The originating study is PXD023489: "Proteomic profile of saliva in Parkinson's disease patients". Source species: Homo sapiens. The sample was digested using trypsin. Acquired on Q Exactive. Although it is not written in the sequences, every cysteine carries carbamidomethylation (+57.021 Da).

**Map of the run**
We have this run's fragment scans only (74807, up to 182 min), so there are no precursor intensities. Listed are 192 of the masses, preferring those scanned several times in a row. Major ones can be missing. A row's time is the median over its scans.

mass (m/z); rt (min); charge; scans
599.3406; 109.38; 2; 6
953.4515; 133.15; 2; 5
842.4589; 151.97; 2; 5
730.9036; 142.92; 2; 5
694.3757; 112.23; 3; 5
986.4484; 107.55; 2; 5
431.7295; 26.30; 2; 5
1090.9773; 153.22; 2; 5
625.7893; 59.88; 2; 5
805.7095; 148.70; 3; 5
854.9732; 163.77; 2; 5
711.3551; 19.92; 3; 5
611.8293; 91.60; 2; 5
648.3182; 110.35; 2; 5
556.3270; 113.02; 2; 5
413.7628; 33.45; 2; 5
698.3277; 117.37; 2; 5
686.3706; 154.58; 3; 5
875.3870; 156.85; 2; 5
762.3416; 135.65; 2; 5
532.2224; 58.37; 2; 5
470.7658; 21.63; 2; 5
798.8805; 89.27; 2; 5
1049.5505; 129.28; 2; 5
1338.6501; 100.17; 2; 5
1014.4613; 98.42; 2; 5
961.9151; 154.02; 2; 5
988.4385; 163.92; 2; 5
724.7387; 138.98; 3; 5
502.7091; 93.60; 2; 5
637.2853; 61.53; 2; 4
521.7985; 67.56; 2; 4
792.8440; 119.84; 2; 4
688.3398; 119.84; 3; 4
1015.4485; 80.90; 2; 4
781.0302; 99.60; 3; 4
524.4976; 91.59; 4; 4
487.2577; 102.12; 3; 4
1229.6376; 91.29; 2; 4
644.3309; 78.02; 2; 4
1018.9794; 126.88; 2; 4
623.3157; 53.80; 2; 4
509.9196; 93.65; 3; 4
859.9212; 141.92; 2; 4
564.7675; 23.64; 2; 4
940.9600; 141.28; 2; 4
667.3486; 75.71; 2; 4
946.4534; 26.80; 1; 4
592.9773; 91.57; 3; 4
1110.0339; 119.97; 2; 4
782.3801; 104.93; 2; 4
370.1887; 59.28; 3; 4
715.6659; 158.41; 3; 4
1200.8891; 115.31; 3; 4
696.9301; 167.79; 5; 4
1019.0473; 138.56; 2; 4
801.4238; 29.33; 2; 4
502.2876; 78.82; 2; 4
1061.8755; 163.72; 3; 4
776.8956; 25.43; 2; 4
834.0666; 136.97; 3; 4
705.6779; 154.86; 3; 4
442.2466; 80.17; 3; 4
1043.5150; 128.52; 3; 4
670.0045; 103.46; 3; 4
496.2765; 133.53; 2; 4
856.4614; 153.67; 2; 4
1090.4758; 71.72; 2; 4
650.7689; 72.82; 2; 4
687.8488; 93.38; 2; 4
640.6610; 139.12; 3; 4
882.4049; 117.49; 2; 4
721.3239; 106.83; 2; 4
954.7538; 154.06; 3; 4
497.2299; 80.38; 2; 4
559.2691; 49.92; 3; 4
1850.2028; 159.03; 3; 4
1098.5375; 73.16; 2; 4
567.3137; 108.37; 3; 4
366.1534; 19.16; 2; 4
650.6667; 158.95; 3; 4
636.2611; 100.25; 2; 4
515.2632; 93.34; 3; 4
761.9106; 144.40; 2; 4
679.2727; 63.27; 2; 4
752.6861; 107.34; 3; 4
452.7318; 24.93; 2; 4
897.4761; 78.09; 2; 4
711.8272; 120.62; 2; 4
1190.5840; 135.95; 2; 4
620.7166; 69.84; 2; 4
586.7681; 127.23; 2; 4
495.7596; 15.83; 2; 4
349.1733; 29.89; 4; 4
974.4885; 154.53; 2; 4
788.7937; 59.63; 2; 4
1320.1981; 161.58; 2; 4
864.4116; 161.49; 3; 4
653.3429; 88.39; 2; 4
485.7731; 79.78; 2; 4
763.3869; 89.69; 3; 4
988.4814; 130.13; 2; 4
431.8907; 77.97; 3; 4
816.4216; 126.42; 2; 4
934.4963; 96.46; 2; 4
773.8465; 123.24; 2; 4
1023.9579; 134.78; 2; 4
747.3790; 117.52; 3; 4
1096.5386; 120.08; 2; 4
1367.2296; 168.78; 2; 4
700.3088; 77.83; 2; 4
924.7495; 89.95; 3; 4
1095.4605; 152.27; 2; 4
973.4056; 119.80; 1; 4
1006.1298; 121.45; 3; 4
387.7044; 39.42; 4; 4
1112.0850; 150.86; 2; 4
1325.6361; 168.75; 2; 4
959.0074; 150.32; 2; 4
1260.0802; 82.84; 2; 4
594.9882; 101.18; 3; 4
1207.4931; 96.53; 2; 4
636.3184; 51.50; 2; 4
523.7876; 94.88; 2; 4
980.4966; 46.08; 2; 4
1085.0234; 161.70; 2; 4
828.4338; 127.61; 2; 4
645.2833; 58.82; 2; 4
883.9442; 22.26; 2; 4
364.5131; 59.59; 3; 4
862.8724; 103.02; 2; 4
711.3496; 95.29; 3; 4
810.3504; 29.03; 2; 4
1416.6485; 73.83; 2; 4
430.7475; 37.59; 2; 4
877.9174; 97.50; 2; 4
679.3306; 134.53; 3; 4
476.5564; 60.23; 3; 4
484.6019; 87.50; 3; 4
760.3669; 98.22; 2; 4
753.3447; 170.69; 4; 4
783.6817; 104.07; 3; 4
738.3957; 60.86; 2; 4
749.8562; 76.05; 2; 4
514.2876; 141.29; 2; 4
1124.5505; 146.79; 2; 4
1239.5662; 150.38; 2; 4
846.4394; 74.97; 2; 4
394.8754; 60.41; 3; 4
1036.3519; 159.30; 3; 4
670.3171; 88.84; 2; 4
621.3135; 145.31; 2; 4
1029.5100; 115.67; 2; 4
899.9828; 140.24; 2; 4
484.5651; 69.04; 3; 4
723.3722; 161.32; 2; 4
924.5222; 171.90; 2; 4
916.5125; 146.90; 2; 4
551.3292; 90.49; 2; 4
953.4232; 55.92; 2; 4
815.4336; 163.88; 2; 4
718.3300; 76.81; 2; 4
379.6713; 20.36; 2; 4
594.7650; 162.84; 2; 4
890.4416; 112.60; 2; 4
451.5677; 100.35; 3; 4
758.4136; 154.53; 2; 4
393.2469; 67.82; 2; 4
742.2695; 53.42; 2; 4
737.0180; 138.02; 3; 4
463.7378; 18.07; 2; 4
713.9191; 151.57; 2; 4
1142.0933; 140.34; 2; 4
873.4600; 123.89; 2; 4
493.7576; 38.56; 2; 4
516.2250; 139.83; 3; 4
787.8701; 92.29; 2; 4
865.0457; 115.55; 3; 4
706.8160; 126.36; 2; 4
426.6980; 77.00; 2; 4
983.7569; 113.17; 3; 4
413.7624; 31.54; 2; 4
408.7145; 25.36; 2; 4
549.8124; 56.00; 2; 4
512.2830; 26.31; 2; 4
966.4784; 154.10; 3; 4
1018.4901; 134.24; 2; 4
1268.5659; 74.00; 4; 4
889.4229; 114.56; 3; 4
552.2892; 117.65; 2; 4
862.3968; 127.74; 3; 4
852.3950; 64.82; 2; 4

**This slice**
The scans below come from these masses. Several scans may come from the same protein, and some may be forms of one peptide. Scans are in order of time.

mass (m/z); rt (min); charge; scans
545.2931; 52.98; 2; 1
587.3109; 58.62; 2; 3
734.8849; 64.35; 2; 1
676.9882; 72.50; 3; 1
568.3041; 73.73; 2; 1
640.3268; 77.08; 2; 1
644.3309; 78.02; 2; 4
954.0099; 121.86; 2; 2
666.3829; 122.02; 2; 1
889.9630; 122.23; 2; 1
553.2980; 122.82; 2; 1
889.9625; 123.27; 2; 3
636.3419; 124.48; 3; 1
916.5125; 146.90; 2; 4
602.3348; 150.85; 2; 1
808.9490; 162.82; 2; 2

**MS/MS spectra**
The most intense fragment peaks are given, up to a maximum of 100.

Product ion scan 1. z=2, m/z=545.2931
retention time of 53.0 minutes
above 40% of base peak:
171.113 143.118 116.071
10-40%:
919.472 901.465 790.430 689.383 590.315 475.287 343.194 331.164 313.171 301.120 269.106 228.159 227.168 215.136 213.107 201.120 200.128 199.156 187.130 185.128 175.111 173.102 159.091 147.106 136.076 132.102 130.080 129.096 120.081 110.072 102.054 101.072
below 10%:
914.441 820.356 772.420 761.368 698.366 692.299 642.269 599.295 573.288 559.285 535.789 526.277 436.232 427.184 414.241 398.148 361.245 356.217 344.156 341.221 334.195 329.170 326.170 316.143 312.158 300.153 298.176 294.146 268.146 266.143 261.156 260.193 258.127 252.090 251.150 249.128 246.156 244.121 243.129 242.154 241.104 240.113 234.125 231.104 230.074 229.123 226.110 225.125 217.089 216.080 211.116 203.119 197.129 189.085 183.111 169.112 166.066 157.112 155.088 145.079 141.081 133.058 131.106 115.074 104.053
Peak assignments: 361.245 [y3]; 475.287 [y4]; 590.315 [y5]; 689.383 [y6]; 790.430 [y7]; 919.472 [y8]; 171.113 [b2]; 300.153 [b3]; 573.288 [y5-NH3]; 772.420 [y7-H2O]; 901.465 [y8-H2O]; 143.118 [a2]; 102.054 [immonium E]
Top candidate: GLETVDNTLK
Chance of being right: 99%
Source protein: BPI fold-containing family A member 2 (BPIFA2, Q96DR5)

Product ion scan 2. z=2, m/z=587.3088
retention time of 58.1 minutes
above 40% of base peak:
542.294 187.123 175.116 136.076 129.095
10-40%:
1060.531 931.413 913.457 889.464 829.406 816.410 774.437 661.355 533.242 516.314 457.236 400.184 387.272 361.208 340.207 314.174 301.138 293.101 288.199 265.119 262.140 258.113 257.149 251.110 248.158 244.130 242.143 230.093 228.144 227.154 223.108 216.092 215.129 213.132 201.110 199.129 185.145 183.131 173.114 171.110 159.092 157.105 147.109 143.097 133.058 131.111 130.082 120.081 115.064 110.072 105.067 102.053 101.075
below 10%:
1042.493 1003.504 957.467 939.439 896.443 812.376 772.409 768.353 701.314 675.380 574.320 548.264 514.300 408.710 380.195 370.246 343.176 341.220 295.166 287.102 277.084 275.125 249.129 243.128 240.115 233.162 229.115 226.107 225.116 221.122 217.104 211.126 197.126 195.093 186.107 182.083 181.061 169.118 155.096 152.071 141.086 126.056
Peak assignments: 262.140 [y2]; 361.208 [y3]; 574.320 [y5]; 661.355 [y6]; 774.437 [y7]; 889.464 [y8]; 1003.504 [y9]; 1060.531 [y10]; 400.184 [b4]; 244.130 [y2-H2O]
Top candidate: LGNDLSNVVDK
Chance of being right: 90%
Source protein: BPI fold-containing family A member 2 (BPIFA2, Q96DR5)

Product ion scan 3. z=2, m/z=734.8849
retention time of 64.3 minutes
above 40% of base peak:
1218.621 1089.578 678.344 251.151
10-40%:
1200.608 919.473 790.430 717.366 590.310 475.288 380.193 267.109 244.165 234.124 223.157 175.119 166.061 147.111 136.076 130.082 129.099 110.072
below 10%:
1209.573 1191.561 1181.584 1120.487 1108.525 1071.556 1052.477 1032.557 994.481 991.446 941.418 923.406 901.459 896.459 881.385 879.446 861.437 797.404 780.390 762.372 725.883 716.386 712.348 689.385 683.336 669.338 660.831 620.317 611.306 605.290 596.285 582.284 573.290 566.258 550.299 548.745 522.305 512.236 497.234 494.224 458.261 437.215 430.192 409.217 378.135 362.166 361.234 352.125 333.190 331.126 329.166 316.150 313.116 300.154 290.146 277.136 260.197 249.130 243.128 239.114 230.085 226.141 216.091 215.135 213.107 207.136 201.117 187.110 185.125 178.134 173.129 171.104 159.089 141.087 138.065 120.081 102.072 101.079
Relative to scan 1, this peptide measures about 379.18 Da heavier. Shared peaks include that scan's y4, y5, y6, y7 and y8. Moved by the same mass: scan 1's b2 to 550.299 (b5 here).
Peak assignments: 147.111 [y1]; 260.197 [y2]; 475.288 [y4]; 590.310 [y5]; 689.385 [y6]; 790.430 [y7]; 919.473 [y8]; 1032.557 [y9]; 1089.578 [y10]; 1218.621 [y11]; 678.344 [y12^2+]; 251.151 [b2]; 380.193 [b3]; 437.215 [b4]; 550.299 [b5]; 780.390 [b7]; 994.481 [b9]; 1108.525 [b10]; 1209.573 [b11]; 605.290 [b11^2+]; 458.261 [y4-NH3]; 573.290 [y5-NH3]; 901.459 [y8-H2O]; 1200.608 [y11-H2O]; 669.338 [y12-H2O^2+]; 762.372 [b7-H2O]; 1191.561 [b11-H2O]; 596.285 [b11-H2O^2+]; 223.157 [a2]; 409.217 [a4]; 522.305 [a5]; 1181.584 [a11]; 725.883 [precursor-H2O^2+]; 239.114 [int. HE-CO]; 267.109 [int. HE]; 300.154 [int. EGL]; 313.116 [int. DNT-H2O]; 316.150 [int. TVD]; 331.126 [int. DNT]; 430.192 [int. TVDN]; 110.072 [immonium H]
Top candidate: LHEGLETVDNTLK
Chance of being right: 99%
Source protein: BPI fold-containing family A member 2 (BPIFA2, Q96DR5)

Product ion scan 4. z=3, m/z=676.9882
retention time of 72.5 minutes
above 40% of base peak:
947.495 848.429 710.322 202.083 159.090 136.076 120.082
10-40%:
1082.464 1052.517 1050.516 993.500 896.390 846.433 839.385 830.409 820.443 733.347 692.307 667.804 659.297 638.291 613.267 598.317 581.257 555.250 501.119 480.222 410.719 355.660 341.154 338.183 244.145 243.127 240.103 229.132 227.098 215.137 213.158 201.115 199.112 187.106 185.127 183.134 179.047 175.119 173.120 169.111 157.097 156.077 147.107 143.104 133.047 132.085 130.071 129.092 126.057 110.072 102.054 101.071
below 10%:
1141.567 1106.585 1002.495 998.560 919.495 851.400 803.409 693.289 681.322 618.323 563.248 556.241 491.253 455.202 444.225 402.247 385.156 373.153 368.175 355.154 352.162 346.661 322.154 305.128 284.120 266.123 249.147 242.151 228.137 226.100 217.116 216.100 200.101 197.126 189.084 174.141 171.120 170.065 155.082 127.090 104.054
Peak assignments: 156.077 [y1]; 341.154 [y3]; 455.202 [y4]; 556.241 [y5]; 613.267 [y6]; 710.322 [y7]; 355.660 [y7^2+]; 896.390 [y9]; 1082.464 [y10]; 352.162 [b3]; 480.222 [b4]; 581.257 [b5]; 638.291 [b6]; 368.175 [b7^2+]; 848.429 [b8]; 947.495 [b9]; 266.123 [y2-H2O]; 692.307 [y7-H2O]; 693.289 [y7-NH3]; 346.661 [y7-H2O^2+]; 563.248 [b5-H2O]; 830.409 [b8-H2O]; 187.106 [a2]; 919.495 [a9]; 373.153 [int. WGE]; 555.250 [int. PGTNGQ]; 101.071 [immonium Q]; 102.054 [immonium E]; 110.072 [immonium H]; 159.090 [immonium W]
Top candidate: VDHQTGPIVWGEPGTNGQH
Chance of being right: 99%
Source protein: Glucose-6-phosphate isomerase (GPI, P06744)

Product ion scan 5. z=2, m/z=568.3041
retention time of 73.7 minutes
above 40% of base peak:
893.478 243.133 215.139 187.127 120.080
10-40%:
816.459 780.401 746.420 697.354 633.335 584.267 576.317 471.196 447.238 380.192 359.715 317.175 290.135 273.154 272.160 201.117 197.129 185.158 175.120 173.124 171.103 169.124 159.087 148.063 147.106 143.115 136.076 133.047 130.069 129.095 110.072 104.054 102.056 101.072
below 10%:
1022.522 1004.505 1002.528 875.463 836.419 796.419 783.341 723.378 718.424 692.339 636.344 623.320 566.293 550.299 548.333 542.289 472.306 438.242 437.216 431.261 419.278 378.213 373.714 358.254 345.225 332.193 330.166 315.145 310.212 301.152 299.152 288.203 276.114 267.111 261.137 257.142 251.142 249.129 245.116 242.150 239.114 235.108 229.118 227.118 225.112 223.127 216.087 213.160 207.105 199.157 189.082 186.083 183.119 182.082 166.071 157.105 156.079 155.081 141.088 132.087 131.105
Peak assignments: 148.063 [y1]; 584.267 [y5]; 697.354 [y6]; 796.419 [y7]; 893.478 [y8]; 447.238 [y8^2+]; 1022.522 [y9]; 243.133 [b2]; 875.463 [b8]; 438.242 [b8^2+]; 1004.505 [y9-H2O]; 215.139 [a2]; 310.212 [int. PVL]; 380.192 [int. LHE]; 437.216 [int. LHEG]; 576.317 [int. PVLHE]; 633.335 [int. PVLHEG]; 102.056 [immonium E]; 110.072 [immonium H]
Top candidate: LEPVLHEGLE
Chance of being right: 99%
Source protein: BPI fold-containing family A member 2 (BPIFA2, Q96DR5)

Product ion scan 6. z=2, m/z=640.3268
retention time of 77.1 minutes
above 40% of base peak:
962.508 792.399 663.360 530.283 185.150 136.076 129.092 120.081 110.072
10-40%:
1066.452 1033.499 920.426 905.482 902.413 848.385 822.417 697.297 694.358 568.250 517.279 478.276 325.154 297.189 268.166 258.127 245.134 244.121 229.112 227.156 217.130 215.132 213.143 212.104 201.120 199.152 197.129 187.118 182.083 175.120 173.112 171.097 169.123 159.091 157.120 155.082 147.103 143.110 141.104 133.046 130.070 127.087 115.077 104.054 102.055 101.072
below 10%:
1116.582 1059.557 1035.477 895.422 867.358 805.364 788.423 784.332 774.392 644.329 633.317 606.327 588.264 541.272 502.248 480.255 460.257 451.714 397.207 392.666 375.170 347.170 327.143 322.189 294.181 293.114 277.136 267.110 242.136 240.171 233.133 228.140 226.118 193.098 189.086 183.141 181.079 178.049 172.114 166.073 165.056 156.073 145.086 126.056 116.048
Peak assignments: 175.120 [y1]; 322.189 [y2]; 478.276 [y4]; 606.327 [y5]; 663.360 [y6]; 792.399 [y7]; 905.482 [y8]; 962.508 [y9]; 1059.557 [y10]; 530.283 [y10^2+]; 1116.582 [y11]; 375.170 [b4]; 774.392 [y7-H2O]; 193.098 [a2]; 347.170 [a4]; 212.104 [int. GPG]; 268.166 [int. PGI]; 397.207 [int. PGIE]; 101.072 [immonium Q]; 102.055 [immonium E]; 120.081 [immonium F]; 136.076 [immonium Y]
Top candidate: YGPGIEGQGVFR
Chance of being right: 99%
Source protein: Filamin-A (FLNA, P21333)

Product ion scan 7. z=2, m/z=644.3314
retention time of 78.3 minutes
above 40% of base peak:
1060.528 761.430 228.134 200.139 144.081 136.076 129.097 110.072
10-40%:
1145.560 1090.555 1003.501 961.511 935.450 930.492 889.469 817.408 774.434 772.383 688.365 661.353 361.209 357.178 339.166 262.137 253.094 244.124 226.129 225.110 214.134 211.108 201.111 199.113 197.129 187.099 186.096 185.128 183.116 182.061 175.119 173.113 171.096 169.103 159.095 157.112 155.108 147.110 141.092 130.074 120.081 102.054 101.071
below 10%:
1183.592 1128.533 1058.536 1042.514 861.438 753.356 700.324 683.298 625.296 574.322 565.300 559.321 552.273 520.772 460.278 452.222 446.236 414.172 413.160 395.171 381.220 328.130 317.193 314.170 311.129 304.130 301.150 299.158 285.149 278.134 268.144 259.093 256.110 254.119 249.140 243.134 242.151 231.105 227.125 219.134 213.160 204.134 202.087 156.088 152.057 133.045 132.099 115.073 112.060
Compared with scan 2, this peptide measures about 114.05 Da heavier. The peaks in common include that scan's y2, y3, y5, y6, y7, y8, y9 and y10.
Peak assignments: 147.110 [y1]; 262.137 [y2]; 361.209 [y3]; 460.278 [y4]; 574.322 [y5]; 661.353 [y6]; 774.434 [y7]; 889.469 [y8]; 1003.501 [y9]; 1060.528 [y10]; 228.134 [b2]; 1042.514 [y10-H2O]; 211.108 [b2-NH3]; 200.139 [a2]; 301.150 [int. SNV]; 314.170 [int. VVD]
Top candidate: NLGNDLSNVVDK
Chance of being right: 99%
Source protein: BPI fold-containing family A member 2 (BPIFA2, Q96DR5)

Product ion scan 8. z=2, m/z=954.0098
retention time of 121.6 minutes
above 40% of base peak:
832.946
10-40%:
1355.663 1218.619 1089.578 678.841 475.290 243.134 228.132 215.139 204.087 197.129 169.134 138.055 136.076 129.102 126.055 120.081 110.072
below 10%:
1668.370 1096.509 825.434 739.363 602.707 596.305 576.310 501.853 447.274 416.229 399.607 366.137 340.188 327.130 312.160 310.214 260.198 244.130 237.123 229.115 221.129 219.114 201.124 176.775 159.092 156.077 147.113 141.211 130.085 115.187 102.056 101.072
Against scan 3, this peptide measures about 438.25 Da heavier. Recurring here: that scan's y1, y2, y4 and y10. Shifted by that mass: scan 3's b7 to 1218.619 (b11 here).
Peak assignments: 147.113 [y1]; 260.198 [y2]; 475.290 [y4]; 1089.578 [y10]; 1355.663 [y12]; 832.946 [y15^2+]; 243.134 [b2]; 340.188 [b3]; 1218.619 [b11]; 129.102 [y1-H2O]; 130.085 [y1-NH3]; 215.139 [a2]; 169.134 [int. PV-CO]; 197.129 [int. PV]; 201.124 [int. TV]; 310.214 [int. PVL]; 447.274 [int. PVLH]; 102.056 [immonium E]; 110.072 [immonium H]
Top candidate: LEPVLHEGLETVDNTLK
Chance of being right: 99%
Source protein: BPI fold-containing family A member 2 (BPIFA2, Q96DR5)

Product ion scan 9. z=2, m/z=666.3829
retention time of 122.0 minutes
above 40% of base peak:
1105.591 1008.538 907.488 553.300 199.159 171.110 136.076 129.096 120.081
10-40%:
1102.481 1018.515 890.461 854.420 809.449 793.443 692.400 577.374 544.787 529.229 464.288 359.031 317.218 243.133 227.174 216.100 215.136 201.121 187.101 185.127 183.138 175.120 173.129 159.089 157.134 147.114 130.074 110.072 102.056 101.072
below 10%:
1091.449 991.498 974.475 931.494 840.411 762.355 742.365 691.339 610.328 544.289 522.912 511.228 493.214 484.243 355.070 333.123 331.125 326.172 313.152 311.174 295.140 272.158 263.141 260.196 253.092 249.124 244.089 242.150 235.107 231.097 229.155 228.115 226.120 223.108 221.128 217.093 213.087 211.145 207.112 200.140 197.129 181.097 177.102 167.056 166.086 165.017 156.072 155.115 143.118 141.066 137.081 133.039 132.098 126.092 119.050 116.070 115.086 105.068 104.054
Peak assignments: 147.114 [y1]; 260.196 [y2]; 317.218 [y3]; 464.288 [y4]; 577.374 [y5]; 692.400 [y6]; 793.443 [y7]; 907.488 [y8]; 1008.538 [y9]; 1105.591 [y10]; 553.300 [y10^2+]; 227.174 [b2]; 890.461 [y8-NH3]; 544.289 [y10-H2O^2+]; 544.787 [y10-NH3^2+]; 295.140 [int. PTN-H2O]; 313.152 [int. PTN]; 331.125 [int. NTD]; 529.229 [int. PTNTD]; 120.081 [immonium F]
Top candidate: LLPTNTDIFGLK
Chance of being right: 99%
Source protein: BPI fold-containing family A member 2 (BPIFA2, Q96DR5)

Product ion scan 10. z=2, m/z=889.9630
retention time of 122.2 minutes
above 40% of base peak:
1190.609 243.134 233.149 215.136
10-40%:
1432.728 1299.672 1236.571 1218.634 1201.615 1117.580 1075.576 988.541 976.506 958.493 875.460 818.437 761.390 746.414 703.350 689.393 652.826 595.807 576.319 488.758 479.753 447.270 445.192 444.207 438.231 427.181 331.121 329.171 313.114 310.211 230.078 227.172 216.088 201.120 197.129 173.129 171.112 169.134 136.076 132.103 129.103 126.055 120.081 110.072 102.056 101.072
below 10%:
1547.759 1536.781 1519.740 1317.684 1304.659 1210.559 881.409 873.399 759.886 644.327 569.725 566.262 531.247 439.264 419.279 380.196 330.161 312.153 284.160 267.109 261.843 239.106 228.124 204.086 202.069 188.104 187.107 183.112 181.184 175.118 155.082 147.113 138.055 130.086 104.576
Compared with scan 8, this peptide measures about 128.09 Da lighter. Shared peaks include that scan's b2 and b11. Moved by the same mass: that scan's y2 to 132.103 (y1 here).
Peak assignments: 132.103 [y1]; 233.149 [y2]; 1536.781 [y14]; 243.134 [b2]; 689.393 [b6]; 818.437 [b7]; 875.460 [b8]; 438.231 [b8^2+]; 988.541 [b9]; 1117.580 [b10]; 1218.634 [b11]; 1317.684 [b12]; 1432.728 [b13]; 330.161 [y3-NH3]; 444.207 [y4-H2O]; 445.192 [y4-NH3]; 644.327 [y6-H2O]; 1210.559 [y11-NH3]; 1519.740 [y14-NH3]; 759.886 [y14-H2O^2+]; 1299.672 [b12-H2O]; 215.136 [a2]; 310.211 [int. PVL]; 313.114 [int. DNT-H2O]; 331.121 [int. DNT]; 447.270 [int. PVLH]; 102.056 [immonium E]; 110.072 [immonium H]
Top candidate: LEPVLHEGLETVDNTL
Chance of being right: 99%
Source protein: BPI fold-containing family A member 2 (BPIFA2, Q96DR5)

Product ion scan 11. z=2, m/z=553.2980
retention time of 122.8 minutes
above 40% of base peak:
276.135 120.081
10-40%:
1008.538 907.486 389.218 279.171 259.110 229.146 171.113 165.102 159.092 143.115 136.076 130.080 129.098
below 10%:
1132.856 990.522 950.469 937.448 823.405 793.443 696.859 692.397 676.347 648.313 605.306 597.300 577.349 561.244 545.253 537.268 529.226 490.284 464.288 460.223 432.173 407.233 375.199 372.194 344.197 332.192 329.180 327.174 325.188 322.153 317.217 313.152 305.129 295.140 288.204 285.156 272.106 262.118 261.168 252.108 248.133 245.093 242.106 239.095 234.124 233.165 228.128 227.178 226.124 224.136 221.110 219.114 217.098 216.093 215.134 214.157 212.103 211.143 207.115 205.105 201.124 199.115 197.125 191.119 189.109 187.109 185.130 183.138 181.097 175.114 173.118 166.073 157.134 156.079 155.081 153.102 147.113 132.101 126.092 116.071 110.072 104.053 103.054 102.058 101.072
Against scan 9, this peptide measures about 226.17 Da lighter. Recurring here: that scan's y1, y3, y4, y6, y7, y8 and y9.
Peak assignments: 147.113 [y1]; 317.217 [y3]; 464.288 [y4]; 692.397 [y6]; 793.443 [y7]; 907.486 [y8]; 1008.538 [y9]; 313.152 [b3]; 529.226 [b5]; 990.522 [y9-H2O]; 181.097 [b2-H2O]; 295.140 [b3-H2O]; 171.113 [a2]; 285.156 [a3]; 432.173 [int. TNTD]; 120.081 [immonium F]
Top candidate: PTNTDIFGLK
Chance of being right: 95%
Source protein: BPI fold-containing family A member 2 (BPIFA2, Q96DR5)

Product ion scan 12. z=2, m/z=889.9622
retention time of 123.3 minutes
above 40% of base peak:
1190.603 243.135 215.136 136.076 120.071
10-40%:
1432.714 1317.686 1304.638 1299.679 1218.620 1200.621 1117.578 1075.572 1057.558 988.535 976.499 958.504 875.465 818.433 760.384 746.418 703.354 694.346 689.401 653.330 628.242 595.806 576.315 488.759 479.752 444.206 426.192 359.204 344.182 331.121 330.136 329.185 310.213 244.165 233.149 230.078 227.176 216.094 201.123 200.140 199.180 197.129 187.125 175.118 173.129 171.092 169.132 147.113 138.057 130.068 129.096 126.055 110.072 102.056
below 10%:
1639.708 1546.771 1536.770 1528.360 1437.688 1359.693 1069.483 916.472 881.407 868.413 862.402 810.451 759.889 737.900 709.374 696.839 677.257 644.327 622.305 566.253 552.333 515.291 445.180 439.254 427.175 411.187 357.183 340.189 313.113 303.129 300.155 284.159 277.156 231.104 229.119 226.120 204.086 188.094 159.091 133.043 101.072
Same precursor as scan 10. Shared peaks include that scan's b8, b9, b10, b11, b12, b13, y2 and y14.
Peak assignments: 233.149 [y2]; 1536.770 [y14]; 243.135 [b2]; 340.189 [b3]; 439.254 [b4]; 552.333 [b5]; 689.401 [b6]; 818.433 [b7]; 875.465 [b8]; 988.535 [b9]; 1117.578 [b10]; 1218.620 [b11]; 1317.686 [b12]; 1432.714 [b13]; 1546.771 [b14]; 329.185 [y3-H2O]; 444.206 [y4-H2O]; 445.180 [y4-NH3]; 644.327 [y6-H2O]; 759.889 [y14-H2O^2+]; 760.384 [y14-NH3^2+]; 1200.621 [b11-H2O]; 1299.679 [b12-H2O]; 215.136 [a2]; 300.155 [int. EGL]; 313.113 [int. DNT-H2O]; 331.121 [int. DNT]; 110.072 [immonium H]
Top candidate: LEPVLHEGLETVDNTL
Chance of being right: 99%
Source protein: BPI fold-containing family A member 2 (BPIFA2, Q96DR5)

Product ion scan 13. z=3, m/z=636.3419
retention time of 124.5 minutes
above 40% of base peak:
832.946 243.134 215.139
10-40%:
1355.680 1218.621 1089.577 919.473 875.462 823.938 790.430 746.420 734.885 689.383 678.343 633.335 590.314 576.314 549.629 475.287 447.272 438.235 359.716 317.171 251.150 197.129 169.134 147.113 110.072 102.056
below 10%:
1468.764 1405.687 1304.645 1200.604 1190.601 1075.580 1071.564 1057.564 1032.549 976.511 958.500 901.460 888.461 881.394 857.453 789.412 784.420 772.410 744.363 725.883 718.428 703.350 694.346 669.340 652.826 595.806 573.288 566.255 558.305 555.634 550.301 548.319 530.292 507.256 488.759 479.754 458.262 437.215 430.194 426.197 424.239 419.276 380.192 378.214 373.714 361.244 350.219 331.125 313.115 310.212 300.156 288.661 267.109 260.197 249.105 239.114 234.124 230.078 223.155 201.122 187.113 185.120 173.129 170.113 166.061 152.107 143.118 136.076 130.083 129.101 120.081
Same neutral mass as scan 8, at another charge, but 3 min later. Recurring here: that scan's b2, y1, y2, y4, y10, y12 and y15^2+.
Peak assignments: 147.113 [y1]; 260.197 [y2]; 361.244 [y3]; 475.287 [y4]; 590.314 [y5]; 689.383 [y6]; 790.430 [y7]; 919.473 [y8]; 1032.549 [y9]; 1089.577 [y10]; 1355.680 [y12]; 678.343 [y12^2+]; 1468.764 [y13]; 734.885 [y13^2+]; 784.420 [y14^2+]; 832.946 [y15^2+]; 555.634 [y15^3+]; 243.134 [b2]; 875.462 [b8]; 438.235 [b8^2+]; 129.101 [y1-H2O]; 458.262 [y4-NH3]; 573.288 [y5-NH3]; 901.460 [y8-H2O]; 1071.564 [y10-H2O]; 669.340 [y12-H2O^2+]; 725.883 [y13-H2O^2+]; 823.938 [y15-H2O^2+]; 888.461 [y16-H2O^2+]; 857.453 [b8-H2O]; 215.139 [a2]; 169.134 [int. PV-CO]; 173.129 [int. TV-CO]; 197.129 [int. PV]; 201.122 [int. TV]; 223.155 [int. LH-CO]; 230.078 [int. DN]; 239.114 [int. HE-CO]; 251.150 [int. LH]; 267.109 [int. HE]; 300.156 [int. EGL]; 310.212 [int. PVL]; 313.115 [int. DNT-H2O]; 331.125 [int. DNT]; 350.219 [int. VLH]; 380.192 [int. LHE]; 430.194 [int. TVDN]; 437.215 [int. LHEG]; 447.272 [int. PVLH]; 576.314 [int. PVLHE]; 633.335 [int. PVLHEG]; 102.056 [immonium E]; 110.072 [immonium H]
Top candidate: LEPVLHEGLETVDNTLK
Chance of being right: 99%
Source protein: BPI fold-containing family A member 2 (BPIFA2, Q96DR5)

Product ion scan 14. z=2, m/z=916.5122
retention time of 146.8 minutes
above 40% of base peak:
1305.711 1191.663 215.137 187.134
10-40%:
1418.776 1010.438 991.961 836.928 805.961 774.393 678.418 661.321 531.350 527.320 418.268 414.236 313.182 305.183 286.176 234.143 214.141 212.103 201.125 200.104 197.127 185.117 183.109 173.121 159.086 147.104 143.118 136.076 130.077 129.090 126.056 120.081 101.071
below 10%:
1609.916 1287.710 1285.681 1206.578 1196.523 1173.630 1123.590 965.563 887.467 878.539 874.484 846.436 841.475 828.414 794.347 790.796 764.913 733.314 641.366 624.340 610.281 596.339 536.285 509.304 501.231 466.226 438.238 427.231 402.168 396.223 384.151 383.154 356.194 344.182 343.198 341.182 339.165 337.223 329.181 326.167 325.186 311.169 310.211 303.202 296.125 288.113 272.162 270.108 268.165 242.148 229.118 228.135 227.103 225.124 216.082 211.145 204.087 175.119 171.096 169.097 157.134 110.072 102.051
Peak assignments: 234.143 [y2]; 305.183 [y3]; 418.268 [y4]; 531.350 [y5]; 678.418 [y6]; 878.539 [y8]; 965.563 [y9]; 1191.663 [y11]; 596.339 [y11^2+]; 1305.711 [y12]; 1418.776 [y13]; 215.137 [b2]; 286.176 [b3]; 414.236 [b4]; 527.320 [b5]; 641.366 [b6]; 1173.630 [y11-H2O]; 1287.710 [y12-H2O]; 764.913 [y14-H2O^2+]; 197.127 [b2-H2O]; 268.165 [b3-H2O]; 396.223 [b4-H2O]; 509.304 [b5-H2O]; 624.340 [b6-NH3]; 272.162 [int. IAS]; 325.186 [int. LNP]; 356.194 [int. QLN]; 427.231 [int. AQLN]; 661.321 [int. PESSLF]; 101.071 [immonium Q]; 120.081 [immonium F]
Top candidate: TLAQLNPESSLFIIASK
Chance of being right: 99%
Source protein: Glucose-6-phosphate isomerase (GPI, P06744)

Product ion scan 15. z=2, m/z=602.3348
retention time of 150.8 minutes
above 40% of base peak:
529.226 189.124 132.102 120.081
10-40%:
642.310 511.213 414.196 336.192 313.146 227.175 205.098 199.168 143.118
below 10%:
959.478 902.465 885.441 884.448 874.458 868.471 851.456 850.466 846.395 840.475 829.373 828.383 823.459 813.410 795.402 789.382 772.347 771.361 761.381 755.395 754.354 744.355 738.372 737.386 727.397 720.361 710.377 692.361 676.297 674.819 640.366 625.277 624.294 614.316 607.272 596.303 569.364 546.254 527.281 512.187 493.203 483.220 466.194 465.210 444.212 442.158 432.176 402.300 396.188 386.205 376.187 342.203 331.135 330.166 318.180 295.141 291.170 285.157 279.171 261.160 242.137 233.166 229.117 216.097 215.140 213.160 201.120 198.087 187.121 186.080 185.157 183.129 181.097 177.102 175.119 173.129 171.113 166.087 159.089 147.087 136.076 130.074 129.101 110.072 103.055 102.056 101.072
Against scan 9, this peptide measures about 128.10 Da lighter. Recurring here: scan 9's b2. Shifted by that mass: that scan's y2 to 132.102 (y1 here), y3 to 189.124 (y2 here), y4 to 336.192 (y3 here).
Peak assignments: 132.102 [y1]; 189.124 [y2]; 336.192 [y3]; 227.175 [b2]; 640.366 [b6]; 755.395 [b7]; 868.471 [b8]; 171.113 [y2-H2O]; 318.180 [y3-H2O]; 761.381 [y7-H2O]; 959.478 [y9-H2O]; 737.386 [b7-H2O]; 738.372 [b7-NH3]; 850.466 [b8-H2O]; 851.456 [b8-NH3]; 727.397 [a7]; 330.166 [int. TDI]; 376.187 [int. DIF]; 414.196 [int. PTNT]; 432.176 [int. TNTD]; 444.212 [int. NTDI]; 529.226 [int. PTNTD]; 642.310 [int. PTNTDI]; 120.081 [immonium F]
Top candidate: LLPTNTDIFGL
Chance of being right: 99%
Source protein: BPI fold-containing family A member 2 (BPIFA2, Q96DR5)

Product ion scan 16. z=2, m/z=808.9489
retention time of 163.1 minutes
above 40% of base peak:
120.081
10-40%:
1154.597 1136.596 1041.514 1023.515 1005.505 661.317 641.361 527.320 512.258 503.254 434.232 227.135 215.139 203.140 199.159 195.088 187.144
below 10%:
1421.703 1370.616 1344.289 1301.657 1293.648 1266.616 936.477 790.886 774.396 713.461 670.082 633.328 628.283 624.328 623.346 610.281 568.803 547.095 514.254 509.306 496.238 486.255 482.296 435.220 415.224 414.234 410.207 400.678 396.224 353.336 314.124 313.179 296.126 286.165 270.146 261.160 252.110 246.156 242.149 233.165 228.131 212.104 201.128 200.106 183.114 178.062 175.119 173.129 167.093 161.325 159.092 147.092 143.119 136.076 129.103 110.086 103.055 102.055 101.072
Relative to scan 14, this peptide measures about 215.13 Da lighter. The peaks in common include scan 14's b2, b4, b5 and b6. Shifted by that mass: that scan's y4 to 203.140 (y2 here).
Peak assignments: 203.140 [y2]; 215.139 [b2]; 414.234 [b4]; 527.320 [b5]; 641.361 [b6]; 1041.514 [b10]; 1154.597 [b11]; 1301.657 [b12]; 396.224 [b4-H2O]; 509.306 [b5-H2O]; 623.346 [b6-H2O]; 624.328 [b6-NH3]; 936.477 [b9-H2O]; 1023.515 [b10-H2O]; 1136.596 [b11-H2O]; 187.144 [a2]; 212.104 [int. NP]; 233.165 [int. LF-CO]; 242.149 [int. QL]; 261.160 [int. LF]; 514.254 [int. PESSL]; 661.317 [int. PESSLF]; 101.072 [immonium Q]; 102.055 [immonium E]; 120.081 [immonium F]
Top candidate: TLAQLNPESSLFIIA
Chance of being right: 99%
Source protein: Glucose-6-phosphate isomerase (GPI, P06744)

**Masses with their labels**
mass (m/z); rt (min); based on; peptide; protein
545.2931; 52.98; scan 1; GLETVDNTLK; BPIFA2
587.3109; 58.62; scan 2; LGNDLSNVVDK; BPIFA2
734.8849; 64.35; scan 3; LHEGLETVDNTLK; BPIFA2
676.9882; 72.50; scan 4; VDHQTGPIVWGEPGTNGQH; GPI
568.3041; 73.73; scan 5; LEPVLHEGLE; BPIFA2
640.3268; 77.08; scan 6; YGPGIEGQGVFR; FLNA
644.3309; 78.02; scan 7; NLGNDLSNVVDK; BPIFA2
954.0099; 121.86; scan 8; LEPVLHEGLETVDNTLK; BPIFA2
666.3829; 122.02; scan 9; LLPTNTDIFGLK; BPIFA2
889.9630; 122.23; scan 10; LEPVLHEGLETVDNTL; BPIFA2
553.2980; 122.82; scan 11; PTNTDIFGLK; BPIFA2
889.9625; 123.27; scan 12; LEPVLHEGLETVDNTL; BPIFA2
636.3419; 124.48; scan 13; LEPVLHEGLETVDNTLK; BPIFA2
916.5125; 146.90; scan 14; TLAQLNPESSLFIIASK; GPI
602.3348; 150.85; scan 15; LLPTNTDIFGL; BPIFA2
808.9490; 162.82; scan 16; TLAQLNPESSLFIIA; GPI

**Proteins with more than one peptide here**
- Scans 1, 2, 3, 5, 7, 8, 9, 10, 11, 12, 13 and 15: 10 peptides of BPI fold-containing family A member 2 (BPIFA2, Q96DR5). These scans cover residues 24-52 and 92-103 of its 249 residues.
- Scans 4, 14 and 16: 3 peptides of Glucose-6-phosphate isomerase (GPI, P06744). These scans cover residues 195-211 and 371-389 of its 558 residues.